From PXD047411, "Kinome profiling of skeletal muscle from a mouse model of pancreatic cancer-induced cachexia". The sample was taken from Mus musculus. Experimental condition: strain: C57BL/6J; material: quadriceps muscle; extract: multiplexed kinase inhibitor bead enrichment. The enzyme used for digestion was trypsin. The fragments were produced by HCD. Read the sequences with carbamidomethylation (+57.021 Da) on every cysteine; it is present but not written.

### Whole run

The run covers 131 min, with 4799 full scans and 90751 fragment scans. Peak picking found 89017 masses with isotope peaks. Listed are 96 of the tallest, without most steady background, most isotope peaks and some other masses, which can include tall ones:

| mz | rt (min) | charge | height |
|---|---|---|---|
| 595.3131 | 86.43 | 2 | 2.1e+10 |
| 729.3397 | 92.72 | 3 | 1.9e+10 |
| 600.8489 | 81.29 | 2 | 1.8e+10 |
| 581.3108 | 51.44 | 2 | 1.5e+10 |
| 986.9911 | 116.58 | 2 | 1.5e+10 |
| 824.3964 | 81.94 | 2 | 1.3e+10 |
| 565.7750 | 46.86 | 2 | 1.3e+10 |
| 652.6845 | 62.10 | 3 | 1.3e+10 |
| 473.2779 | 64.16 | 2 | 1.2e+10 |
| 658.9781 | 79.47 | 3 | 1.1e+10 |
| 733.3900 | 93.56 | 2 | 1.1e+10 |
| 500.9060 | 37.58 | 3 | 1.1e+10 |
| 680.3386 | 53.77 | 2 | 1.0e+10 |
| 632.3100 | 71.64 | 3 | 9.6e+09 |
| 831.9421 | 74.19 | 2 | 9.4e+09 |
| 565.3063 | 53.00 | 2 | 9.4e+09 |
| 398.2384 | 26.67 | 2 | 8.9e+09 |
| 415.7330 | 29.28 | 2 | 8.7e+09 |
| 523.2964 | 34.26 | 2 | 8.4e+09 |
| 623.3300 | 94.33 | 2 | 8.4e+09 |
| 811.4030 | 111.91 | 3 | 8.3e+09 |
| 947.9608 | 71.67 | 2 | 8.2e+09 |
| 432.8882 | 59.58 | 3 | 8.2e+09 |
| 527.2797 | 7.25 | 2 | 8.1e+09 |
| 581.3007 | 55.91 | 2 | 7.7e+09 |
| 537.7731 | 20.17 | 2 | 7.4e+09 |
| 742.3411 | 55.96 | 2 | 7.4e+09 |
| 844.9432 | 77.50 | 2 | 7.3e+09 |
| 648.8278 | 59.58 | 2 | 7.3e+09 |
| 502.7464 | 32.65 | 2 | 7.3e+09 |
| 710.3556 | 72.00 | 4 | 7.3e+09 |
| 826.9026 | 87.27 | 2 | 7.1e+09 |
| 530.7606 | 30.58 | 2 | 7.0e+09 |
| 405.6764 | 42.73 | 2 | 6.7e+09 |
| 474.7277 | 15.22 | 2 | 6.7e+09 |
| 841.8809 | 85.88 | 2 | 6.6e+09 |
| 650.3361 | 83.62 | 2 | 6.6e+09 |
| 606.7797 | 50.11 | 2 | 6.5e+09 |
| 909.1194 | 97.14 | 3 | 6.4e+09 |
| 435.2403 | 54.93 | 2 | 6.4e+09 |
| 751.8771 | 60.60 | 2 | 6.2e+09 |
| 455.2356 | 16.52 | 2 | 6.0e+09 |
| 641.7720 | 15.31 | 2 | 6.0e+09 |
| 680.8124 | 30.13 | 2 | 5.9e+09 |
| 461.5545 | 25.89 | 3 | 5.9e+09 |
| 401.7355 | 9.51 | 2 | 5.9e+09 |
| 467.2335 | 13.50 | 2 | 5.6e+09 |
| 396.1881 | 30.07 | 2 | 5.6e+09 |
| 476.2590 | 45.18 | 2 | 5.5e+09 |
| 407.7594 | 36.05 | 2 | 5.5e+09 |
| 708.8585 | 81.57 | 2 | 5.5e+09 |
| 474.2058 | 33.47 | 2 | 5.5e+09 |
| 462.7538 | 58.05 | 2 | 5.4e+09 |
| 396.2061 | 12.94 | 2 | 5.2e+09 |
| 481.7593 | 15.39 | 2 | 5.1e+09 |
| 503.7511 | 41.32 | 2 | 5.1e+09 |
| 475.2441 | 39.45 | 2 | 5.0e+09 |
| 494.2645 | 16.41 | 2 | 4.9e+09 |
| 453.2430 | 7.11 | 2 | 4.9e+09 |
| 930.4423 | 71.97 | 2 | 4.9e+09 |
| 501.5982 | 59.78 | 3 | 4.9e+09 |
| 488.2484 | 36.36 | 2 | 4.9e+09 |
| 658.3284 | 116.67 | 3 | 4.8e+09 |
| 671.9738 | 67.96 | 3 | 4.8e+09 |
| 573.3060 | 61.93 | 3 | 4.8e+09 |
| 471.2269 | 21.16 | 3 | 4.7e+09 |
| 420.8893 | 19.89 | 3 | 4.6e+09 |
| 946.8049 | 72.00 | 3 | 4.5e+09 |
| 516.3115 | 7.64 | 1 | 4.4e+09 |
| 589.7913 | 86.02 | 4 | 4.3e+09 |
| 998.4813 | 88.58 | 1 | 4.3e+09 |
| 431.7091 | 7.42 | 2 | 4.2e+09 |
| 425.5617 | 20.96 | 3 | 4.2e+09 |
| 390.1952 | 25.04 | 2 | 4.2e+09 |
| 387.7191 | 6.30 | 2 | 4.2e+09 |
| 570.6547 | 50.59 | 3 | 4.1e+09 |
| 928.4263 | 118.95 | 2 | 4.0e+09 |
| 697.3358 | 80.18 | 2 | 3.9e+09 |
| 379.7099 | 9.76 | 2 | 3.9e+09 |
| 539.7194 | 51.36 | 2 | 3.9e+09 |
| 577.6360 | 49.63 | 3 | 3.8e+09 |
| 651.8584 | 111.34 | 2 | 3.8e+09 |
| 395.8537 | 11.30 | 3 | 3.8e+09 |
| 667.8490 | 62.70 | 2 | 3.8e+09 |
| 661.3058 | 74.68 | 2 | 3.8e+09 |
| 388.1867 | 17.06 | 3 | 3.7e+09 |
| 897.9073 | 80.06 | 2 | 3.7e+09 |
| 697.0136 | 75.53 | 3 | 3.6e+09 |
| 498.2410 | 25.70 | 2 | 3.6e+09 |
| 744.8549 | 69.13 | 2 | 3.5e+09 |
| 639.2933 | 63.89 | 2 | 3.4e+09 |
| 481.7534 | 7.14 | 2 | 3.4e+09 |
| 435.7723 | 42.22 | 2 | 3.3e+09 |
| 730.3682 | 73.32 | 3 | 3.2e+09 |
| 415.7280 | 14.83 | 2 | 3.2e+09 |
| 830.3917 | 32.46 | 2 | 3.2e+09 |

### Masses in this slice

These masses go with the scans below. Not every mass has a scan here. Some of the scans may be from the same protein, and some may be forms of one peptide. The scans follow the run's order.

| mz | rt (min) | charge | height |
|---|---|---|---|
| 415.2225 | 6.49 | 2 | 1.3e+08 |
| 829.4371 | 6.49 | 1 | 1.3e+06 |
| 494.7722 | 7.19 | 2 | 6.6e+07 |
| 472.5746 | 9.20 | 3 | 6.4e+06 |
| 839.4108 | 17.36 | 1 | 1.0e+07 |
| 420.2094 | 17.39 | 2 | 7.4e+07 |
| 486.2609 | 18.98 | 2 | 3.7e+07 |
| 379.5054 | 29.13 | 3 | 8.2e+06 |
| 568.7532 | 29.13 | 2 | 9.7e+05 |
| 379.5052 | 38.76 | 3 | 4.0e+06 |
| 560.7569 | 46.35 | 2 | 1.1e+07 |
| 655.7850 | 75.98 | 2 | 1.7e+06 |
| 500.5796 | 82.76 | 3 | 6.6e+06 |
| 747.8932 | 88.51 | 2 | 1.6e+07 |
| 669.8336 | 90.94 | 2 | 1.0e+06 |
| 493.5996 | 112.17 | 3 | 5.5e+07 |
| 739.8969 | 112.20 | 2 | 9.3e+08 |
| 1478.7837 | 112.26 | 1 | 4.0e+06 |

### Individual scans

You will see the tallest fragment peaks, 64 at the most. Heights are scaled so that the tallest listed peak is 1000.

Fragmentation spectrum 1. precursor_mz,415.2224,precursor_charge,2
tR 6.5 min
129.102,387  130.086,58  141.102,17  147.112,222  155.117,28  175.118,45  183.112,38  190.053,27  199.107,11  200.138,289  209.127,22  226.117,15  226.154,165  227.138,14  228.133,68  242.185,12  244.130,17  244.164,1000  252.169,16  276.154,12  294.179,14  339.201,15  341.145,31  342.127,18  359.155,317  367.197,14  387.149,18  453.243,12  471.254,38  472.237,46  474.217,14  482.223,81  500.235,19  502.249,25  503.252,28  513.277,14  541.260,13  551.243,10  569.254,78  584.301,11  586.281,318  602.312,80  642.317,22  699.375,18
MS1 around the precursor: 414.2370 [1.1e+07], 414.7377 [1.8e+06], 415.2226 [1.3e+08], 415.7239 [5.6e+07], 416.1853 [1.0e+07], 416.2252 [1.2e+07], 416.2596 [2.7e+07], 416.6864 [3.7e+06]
Best hit: NIKDDPK
Confidence in the match: 99%
Protein: Nebulin (Neb, A0A571BF58)
Labelled peaks: 129.102: y1-H2O, 130.086: y1-NH3, 147.112: y1, 200.138: a2, 226.154: y2-H2O, 227.138: y2-NH3, 228.133: b2, 242.185: IK internal, 244.130: KD internal, 244.164: y2, 339.201: b3-NH3, 359.155: KDD internal, 453.243: b4-H2O, 471.254: b4, 472.237: IKDD internal, 474.217: y4, 569.254: b5-NH3, 584.301: y5-H2O, 586.281: b5, 602.312: y5

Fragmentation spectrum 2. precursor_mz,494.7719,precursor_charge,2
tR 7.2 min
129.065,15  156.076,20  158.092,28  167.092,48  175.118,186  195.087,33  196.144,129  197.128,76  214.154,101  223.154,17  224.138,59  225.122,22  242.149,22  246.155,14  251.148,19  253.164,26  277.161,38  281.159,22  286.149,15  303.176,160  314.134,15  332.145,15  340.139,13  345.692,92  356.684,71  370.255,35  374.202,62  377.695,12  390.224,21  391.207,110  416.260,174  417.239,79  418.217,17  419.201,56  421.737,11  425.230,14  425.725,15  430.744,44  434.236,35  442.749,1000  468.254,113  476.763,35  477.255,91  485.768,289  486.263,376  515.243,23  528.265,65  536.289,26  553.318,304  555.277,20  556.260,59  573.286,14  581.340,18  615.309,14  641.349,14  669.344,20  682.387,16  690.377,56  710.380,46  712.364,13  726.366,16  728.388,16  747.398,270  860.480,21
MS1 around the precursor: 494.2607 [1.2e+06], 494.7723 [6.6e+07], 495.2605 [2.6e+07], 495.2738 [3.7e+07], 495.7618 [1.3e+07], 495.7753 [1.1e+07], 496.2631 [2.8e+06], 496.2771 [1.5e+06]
Best hit: QLGHHIGAR
Confidence in the match: 99%
Protein: Nebulin (Neb, A0A571BF58)
Labelled peaks: 129.065: GA internal, 158.092: y1-NH3, 167.092: GH-CO internal, 175.118: y1, 195.087: GH internal, 214.154: a2, 223.154: HI-CO internal, 224.138: b2-H2O, 225.122: b2-NH3, 242.149: b2, 246.155: y2, 251.148: HI internal, 277.161: y5(2+), 281.159: b3-H2O, 286.149: y3-NH3, 303.176: y3, 332.145: GHH internal, 345.692: y6(2+), 374.202: y7(2+), 416.260: y4, 418.217: b4-H2O, 419.201: b4-NH3, 430.744: y8(2+), 485.768: prec-H2O(2+), 486.263: prec-NH3(2+), 536.289: y5-NH3, 553.318: y5, 555.277: b5-H2O, 556.260: b5-NH3, 573.286: b5, 669.344: b6-NH3, 690.377: y6, 726.366: b7-NH3, 747.398: y7, 860.480: y8

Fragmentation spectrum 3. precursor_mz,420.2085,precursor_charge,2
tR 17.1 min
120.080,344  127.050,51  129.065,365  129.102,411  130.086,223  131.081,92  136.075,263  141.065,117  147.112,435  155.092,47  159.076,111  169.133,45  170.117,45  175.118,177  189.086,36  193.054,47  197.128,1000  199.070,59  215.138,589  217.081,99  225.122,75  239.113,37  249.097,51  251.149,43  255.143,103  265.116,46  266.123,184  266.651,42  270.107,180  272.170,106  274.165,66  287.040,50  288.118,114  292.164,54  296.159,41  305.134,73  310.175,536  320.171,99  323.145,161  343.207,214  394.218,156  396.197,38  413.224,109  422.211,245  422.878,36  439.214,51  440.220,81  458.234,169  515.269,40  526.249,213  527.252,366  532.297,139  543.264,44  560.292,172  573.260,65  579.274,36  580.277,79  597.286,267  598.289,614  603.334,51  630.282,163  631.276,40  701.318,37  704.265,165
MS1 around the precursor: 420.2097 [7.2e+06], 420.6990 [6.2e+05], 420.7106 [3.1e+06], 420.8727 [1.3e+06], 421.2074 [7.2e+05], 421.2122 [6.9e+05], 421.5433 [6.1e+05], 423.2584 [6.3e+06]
Best hit: EIASEYK
Confidence in the match: 99%
Protein: Nebulin (Neb, A0A571BF58)
Labelled peaks: 129.102: y1-H2O, 130.086: y1-NH3, 136.075: Imm-Y, 147.112: y1, 215.138: a2, 225.122: b2-H2O, 270.107: ASE-H2O internal, 288.118: ASE internal, 292.164: y2-H2O, 296.159: b3-H2O, 310.175: y2, 439.214: y3, 526.249: y4, 579.274: y5-H2O, 597.286: y5

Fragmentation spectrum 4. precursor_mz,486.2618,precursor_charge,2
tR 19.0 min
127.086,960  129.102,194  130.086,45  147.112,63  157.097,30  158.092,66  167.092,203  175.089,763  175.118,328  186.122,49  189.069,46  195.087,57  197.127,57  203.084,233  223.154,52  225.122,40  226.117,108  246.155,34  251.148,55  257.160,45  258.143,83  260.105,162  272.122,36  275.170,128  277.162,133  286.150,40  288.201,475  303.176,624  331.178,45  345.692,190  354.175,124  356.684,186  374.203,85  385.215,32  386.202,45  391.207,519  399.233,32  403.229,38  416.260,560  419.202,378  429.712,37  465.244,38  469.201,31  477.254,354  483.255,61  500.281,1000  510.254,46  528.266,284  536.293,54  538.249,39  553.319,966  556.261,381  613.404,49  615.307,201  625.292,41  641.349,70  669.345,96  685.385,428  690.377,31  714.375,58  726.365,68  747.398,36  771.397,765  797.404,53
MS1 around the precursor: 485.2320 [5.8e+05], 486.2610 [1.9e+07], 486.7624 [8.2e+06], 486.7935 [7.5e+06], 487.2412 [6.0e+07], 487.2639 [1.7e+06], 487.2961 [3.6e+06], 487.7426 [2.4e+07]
Compared with scan 2, the neutral mass is about 17.02 Da lighter. Recurring here: that scan's y3, y4, y5, y5(2+), y6, y6(2+), y7 and y7(2+). Moved by the same mass: that scan's b2 to 225.122, b5 to 556.261.
Best hit: [-17.0265]-QLGHHIGAR
Confidence in the match: 99%
Protein: Nebulin (Neb, A0A571BF58)
Labelled peaks: 158.092: y1-NH3, 175.118: y1, 197.127: a2, 225.122: b2, 246.155: y2, 277.162: y5(2+), 286.150: y3-NH3, 303.176: y3, 345.692: y6(2+), 374.203: y7(2+), 391.207: a4, 399.233: y4-NH3, 416.260: y4, 419.202: b4, 477.254: prec-H2O(2+), 528.266: a5, 536.293: y5-NH3, 538.249: b5-H2O, 553.319: y5, 556.261: b5, 641.349: a6, 669.345: b6, 690.377: y6, 726.365: b7, 747.398: y7, 797.404: b8
Looks chimeric with: AMGVDPQQK (2+, m/z 487.24): 147.112: y1, 203.084: b2, 260.105: b3, 275.170: y2, 403.229: y3, 500.281: y4, 615.307: y5, 714.375: y6, 771.397: y7

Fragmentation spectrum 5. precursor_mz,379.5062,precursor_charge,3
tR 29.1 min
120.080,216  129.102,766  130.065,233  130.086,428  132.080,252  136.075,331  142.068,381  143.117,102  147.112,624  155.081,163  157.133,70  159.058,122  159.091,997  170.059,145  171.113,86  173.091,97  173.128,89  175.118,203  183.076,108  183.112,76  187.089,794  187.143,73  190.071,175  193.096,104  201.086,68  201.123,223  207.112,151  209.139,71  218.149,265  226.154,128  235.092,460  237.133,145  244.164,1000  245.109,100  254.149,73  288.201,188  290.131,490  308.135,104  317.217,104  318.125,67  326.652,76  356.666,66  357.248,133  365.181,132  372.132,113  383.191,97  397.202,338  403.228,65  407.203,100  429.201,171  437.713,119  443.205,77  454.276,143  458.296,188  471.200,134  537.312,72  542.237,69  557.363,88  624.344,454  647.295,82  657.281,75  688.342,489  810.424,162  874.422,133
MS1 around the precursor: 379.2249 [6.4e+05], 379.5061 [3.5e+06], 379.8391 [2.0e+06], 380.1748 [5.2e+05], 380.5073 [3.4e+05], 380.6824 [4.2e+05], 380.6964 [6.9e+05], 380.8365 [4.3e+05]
Best hit: MMWSM[+15.9949]HVAK
Confidence in the match: 99%
Protein: Nebulin (Neb, A0A571BF58)
Labelled peaks: 129.102: y1-H2O, 130.086: y1-NH3, 147.112: y1, 159.091: Imm-W, 201.123: y2-NH3, 218.149: y2, 235.092: a2, 317.217: y3, 372.132: SM[+15.9949]H internal, 429.201: y7-NH3(2+), 437.713: y7(2+), 454.276: y4, 471.200: SM[+15.9949]HV internal, 537.312: y5-CH4SO, 624.344: y6-CH4SO, 688.342: y6, 810.424: y7-CH4SO, 874.422: y7

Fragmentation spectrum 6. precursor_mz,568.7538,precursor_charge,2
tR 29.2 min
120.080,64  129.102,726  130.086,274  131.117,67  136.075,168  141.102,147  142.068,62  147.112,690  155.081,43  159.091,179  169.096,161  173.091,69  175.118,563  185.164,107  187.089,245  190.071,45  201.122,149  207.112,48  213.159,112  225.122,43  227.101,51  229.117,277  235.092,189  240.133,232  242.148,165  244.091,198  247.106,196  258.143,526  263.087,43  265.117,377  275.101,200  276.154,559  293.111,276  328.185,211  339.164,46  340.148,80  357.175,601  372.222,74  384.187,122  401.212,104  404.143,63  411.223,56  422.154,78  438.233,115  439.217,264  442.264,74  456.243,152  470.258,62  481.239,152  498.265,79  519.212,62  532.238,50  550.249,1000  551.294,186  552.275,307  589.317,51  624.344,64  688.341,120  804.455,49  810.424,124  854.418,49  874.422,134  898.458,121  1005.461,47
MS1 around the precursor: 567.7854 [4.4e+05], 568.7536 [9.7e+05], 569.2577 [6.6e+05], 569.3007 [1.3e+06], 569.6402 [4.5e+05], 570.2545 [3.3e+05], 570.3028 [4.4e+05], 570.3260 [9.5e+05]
Same neutral mass as scan 5, at another charge and at about the same time. Shared peaks include that scan's y1, y6 and y7.
Best hit: MMWSM[+15.9949]HVAK
Confidence in the match: 99%
Protein: Nebulin (Neb, A0A571BF58)
Labelled peaks: 129.102: y1-H2O, 130.086: y1-NH3, 147.112: y1, 159.091: Imm-W, 201.122: y2-NH3, 235.092: a2, 263.087: b2, 624.344: y6-CH4SO, 688.341: y6, 810.424: y7-CH4SO, 874.422: y7, 1005.461: y8

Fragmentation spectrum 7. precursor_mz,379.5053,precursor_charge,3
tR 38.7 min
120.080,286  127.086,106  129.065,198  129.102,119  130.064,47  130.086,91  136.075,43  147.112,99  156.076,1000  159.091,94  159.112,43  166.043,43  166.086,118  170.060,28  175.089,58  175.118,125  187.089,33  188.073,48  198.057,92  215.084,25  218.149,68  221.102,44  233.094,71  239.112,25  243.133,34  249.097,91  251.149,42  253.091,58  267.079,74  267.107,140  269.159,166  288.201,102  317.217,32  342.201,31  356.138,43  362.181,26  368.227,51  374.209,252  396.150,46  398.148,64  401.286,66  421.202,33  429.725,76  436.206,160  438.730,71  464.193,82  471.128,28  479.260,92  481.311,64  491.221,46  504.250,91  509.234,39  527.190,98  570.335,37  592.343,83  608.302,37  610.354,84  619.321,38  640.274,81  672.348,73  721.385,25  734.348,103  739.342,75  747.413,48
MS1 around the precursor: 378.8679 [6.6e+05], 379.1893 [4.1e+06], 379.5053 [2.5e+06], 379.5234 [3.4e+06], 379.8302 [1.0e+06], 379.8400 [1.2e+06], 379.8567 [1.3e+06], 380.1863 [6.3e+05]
Same precursor as scan 5, but 10 min later. A modification may sit on another residue here, which would move the fragments between the two sites. Shared peaks include that scan's y1, y2 and y3.
Best hit: M[+15.9949]MWSMHVAK
Confidence in the match: 50%
Alternative assignments: MM[+15.9949]WSMHVAK (35%)
The peaks do not settle the modification site.
Protein: Nebulin (Neb, A0A571BF58)
Labelled peaks for the first candidate: 129.102: y1-H2O, 130.086: y1-NH3, 147.112: y1, 159.091: Imm-W, 159.112: y3(2+), 215.084: b2-CH4SO, 218.149: y2, 317.217: y3, 421.202: y7-NH3(2+), 672.348: y6

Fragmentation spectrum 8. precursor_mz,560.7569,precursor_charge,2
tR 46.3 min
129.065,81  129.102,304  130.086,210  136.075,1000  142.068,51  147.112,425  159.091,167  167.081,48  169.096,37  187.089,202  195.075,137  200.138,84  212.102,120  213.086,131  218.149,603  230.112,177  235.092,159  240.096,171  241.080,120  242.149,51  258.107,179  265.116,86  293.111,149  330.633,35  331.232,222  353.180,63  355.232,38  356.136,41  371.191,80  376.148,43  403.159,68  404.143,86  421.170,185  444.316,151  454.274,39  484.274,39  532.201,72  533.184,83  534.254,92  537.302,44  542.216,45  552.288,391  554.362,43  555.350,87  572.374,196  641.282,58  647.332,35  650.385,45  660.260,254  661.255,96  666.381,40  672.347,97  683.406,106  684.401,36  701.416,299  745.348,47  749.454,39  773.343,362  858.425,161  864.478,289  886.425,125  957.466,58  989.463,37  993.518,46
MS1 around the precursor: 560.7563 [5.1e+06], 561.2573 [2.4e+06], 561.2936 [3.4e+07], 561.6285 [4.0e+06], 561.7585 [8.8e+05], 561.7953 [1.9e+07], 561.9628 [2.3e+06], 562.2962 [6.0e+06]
Against scan 6, the neutral mass is about 15.99 Da lighter. Recurring here: scan 6's y1. Moved by the same mass: scan 6's y6 to 672.347, y7 to 858.425, y8 to 989.463.
Best hit: MMWSMHVAK
Confidence in the match: 99%
Protein: Nebulin (Neb, A0A571BF58)
Labelled peaks: 129.102: y1-H2O, 130.086: y1-NH3, 147.112: y1, 159.091: Imm-W, 200.138: y2-H2O, 218.149: y2, 235.092: a2, 356.136: SMH internal, 421.170: a3, 454.274: y4, 542.216: WSMH internal, 672.347: y6, 858.425: y7, 989.463: y8

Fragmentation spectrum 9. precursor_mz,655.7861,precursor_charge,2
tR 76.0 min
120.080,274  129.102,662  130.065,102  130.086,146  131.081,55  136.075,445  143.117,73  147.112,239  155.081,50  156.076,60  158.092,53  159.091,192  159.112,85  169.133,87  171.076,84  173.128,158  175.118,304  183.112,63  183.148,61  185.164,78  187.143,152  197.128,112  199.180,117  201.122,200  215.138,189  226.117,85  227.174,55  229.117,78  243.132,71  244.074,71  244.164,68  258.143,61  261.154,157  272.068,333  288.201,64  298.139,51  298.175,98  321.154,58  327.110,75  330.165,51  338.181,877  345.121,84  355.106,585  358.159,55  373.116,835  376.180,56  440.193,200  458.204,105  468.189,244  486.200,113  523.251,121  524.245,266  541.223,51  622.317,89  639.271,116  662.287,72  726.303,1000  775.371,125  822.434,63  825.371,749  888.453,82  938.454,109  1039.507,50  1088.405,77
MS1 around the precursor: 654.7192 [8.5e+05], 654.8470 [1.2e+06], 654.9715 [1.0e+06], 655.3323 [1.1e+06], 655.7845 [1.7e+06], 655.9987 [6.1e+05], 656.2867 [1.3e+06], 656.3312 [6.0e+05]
Best hit: CQ[-17.0265]TLVSDADYR
Confidence in the match: 90%
Protein: Nebulin (Neb, A0A571BF58)
Labelled peaks: 136.075: Imm-Y, 158.092: y1-NH3, 175.118: y1, 187.143: TL-CO internal, 197.128: TL-H2O internal, 215.138: TL internal, 244.074: a2, 272.068: b2, 321.154: y2-NH3, 338.181: y2, 345.121: a3, 355.106: b3-H2O, 373.116: b3, 458.204: a4, 468.189: b4-H2O, 486.200: b4, 524.245: y4, 639.271: y5, 726.303: y6, 825.371: y7, 938.454: y8, 1039.507: y9

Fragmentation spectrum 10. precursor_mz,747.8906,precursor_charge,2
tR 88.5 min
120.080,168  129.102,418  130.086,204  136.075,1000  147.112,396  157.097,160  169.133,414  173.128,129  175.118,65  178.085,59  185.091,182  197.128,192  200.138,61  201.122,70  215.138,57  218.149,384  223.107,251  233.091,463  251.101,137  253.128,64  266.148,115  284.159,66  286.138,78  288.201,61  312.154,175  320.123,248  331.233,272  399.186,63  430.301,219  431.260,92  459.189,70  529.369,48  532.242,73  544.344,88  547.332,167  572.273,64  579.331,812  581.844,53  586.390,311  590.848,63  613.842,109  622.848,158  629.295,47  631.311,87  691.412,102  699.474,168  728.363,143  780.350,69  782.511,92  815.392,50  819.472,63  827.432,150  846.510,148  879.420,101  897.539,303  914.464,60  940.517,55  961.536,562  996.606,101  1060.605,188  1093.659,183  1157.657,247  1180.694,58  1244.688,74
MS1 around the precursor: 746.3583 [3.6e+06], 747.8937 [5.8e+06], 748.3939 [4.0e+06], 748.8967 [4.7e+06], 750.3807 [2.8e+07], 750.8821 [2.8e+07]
Best hit: YSSPVDM[+15.9949]LGVVLAK
Confidence in the match: 99%
Protein: Nebulin (Neb, A0A571BF58)
Labelled peaks: 129.102: y1-H2O, 130.086: y1-NH3, 136.075: Imm-Y, 147.112: y1, 157.097: GV internal, 169.133: PV-CO internal, 185.091: SP internal, 197.128: PV internal, 200.138: y2-H2O, 201.122: y2-NH3, 218.149: y2, 223.107: a2, 233.091: b2-H2O, 251.101: b2, 266.148: SPV-H2O internal, 284.159: SPV internal, 312.154: PVD internal, 320.123: b3-H2O, 331.233: y3, 399.186: SPVD internal, 430.301: y4, 459.189: PVDM[+15.9949] internal, 529.369: y5, 547.332: y11-CH4SO(2+), 572.273: PVDM[+15.9949]L internal, 579.331: y11(2+), 586.390: y6, 590.848: y12-CH4SO(2+), 613.842: y12-H2O(2+), 622.848: y12(2+), 629.295: PVDM[+15.9949]LG internal, 699.474: y7, 782.511: y8-CH4SO, 846.510: y8, 897.539: y9-CH4SO, 961.536: y9, 996.606: y10-CH4SO, 1060.605: y10, 1093.659: y11-CH4SO, 1157.657: y11, 1180.694: y12-CH4SO, 1244.688: y12

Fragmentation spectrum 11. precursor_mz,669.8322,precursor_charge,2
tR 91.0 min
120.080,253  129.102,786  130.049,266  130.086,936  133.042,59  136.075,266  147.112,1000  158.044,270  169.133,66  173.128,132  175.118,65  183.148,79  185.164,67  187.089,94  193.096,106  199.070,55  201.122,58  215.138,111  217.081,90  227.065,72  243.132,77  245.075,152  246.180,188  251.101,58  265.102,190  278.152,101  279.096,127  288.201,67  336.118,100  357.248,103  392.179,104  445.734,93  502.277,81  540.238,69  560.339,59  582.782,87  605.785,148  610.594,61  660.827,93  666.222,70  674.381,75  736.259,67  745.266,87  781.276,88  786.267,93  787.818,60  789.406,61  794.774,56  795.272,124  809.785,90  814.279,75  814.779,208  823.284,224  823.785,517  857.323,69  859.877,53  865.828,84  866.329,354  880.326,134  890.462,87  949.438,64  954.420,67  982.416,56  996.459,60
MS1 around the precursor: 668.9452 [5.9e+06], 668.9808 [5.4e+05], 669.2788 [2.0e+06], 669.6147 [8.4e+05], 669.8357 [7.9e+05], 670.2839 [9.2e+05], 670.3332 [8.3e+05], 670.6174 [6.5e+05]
Best hit: GYDLPVDAIPIK, carrying a calcium ion in place of two protons (+37.947 Da) at an undetermined site
Confidence in the match: 30%
Alternative assignments: something unlisted (70%)
Protein: Nebulin (Neb, A0A571BF58), if the peptide is right
Labelled peaks: 129.102: y1-H2O, 130.086: y1-NH3, 136.075: Imm-Y, 147.112: y1, 193.096: a2, 336.118: b3, 357.248: y3, 392.179: YDL internal, 445.734: y8(2+), 502.277: y9(2+), 660.827: prec-H2O(2+), 890.462: y8, 954.420: a9, 982.416: b9

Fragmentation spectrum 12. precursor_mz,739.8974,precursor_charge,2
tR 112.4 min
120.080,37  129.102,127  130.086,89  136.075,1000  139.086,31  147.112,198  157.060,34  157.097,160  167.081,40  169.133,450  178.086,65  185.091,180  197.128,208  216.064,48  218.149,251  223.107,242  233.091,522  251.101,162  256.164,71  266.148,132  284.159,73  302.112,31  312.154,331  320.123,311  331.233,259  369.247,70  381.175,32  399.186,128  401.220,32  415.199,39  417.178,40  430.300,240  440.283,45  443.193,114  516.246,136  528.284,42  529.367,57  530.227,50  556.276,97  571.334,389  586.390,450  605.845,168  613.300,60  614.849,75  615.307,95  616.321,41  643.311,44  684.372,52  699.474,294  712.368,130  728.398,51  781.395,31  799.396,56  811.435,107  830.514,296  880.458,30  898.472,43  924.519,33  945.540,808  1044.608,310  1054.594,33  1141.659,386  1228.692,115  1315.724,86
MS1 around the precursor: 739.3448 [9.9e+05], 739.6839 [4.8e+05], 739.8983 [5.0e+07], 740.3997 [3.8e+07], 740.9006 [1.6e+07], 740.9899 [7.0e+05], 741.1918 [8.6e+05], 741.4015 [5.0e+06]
Against scan 10, the neutral mass is about 15.99 Da lighter. The peaks in common include that scan's b2, y1, y2, y3, y4, y5, y6 and y7. Shifted by that mass, divided by the ion's charge: scan 10's y8 to 830.514, y9 to 945.540, y10 to 1044.608, y11 to 1141.659, y11(2+) to 571.334.
Best hit: YSSPVDMLGVVLAK
Confidence in the match: 99%
Protein: Nebulin (Neb, A0A571BF58)
Labelled peaks: 129.102: y1-H2O, 130.086: y1-NH3, 136.075: Imm-Y, 147.112: y1, 157.097: GV internal, 167.081: SP-H2O internal, 169.133: PV-CO internal, 185.091: SP internal, 197.128: PV internal, 218.149: y2, 223.107: a2, 233.091: b2-H2O, 251.101: b2, 256.164: GVV internal, 266.148: SPV-H2O internal, 284.159: SPV internal, 312.154: PVD internal, 320.123: b3-H2O, 331.233: y3, 369.247: LGVV internal, 399.186: SPVD internal, 401.220: MLGV internal, 417.178: b4-H2O, 430.300: y4, 443.193: PVDM internal, 516.246: b5-H2O, 529.367: y5, 556.276: PVDML internal, 571.334: y11(2+), 586.390: y6, 605.845: y12-H2O(2+), 613.300: PVDMLG internal, 614.849: y12(2+), 699.474: y7, 830.514: y8, 945.540: y9, 1044.608: y10, 1141.659: y11, 1228.692: y12, 1315.724: y13

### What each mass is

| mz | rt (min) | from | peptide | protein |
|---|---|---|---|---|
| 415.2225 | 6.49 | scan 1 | NIKDDPK | Neb |
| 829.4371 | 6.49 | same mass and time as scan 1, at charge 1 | NIKDDPK | Neb |
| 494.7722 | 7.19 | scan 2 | QLGHHIGAR | Neb |
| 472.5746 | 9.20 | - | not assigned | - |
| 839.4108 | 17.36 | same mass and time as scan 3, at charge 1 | EIASEYK | Neb |
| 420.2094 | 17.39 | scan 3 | EIASEYK | Neb |
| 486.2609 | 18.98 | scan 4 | [-17.0265]-QLGHHIGAR | Neb |
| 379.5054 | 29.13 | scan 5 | MMWSM[+15.9949]HVAK | Neb |
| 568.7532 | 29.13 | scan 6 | MMWSM[+15.9949]HVAK | Neb |
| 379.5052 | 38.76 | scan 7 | M[+15.9949]MWSMHVAK (site uncertain) | Neb |
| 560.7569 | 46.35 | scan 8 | MMWSMHVAK | Neb |
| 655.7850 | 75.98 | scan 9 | CQ[-17.0265]TLVSDADYR | Neb |
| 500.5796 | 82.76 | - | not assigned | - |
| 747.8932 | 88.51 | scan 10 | YSSPVDM[+15.9949]LGVVLAK | Neb |
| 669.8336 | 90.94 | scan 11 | GYDLPVDAIPIK with a calcium ion in place of two protons (+37.947 Da) (unlocalised) (only a guess) | Neb, if the peptide is right |
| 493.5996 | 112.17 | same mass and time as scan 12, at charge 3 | YSSPVDMLGVVLAK | Neb |
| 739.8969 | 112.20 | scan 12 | YSSPVDMLGVVLAK | Neb |
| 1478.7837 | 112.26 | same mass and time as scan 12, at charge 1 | YSSPVDMLGVVLAK | Neb |

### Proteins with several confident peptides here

- Scans 1, 2, 3, 4, 5, 6, 7, 8, 9, 10 and 12: 6 peptides of Nebulin (Neb, A0A571BF58). These scans cover residues 2539-2545, 2553-2577, 2595-2608 and 2610-2620 of its 7523 residues. Scan 11 may belong here too.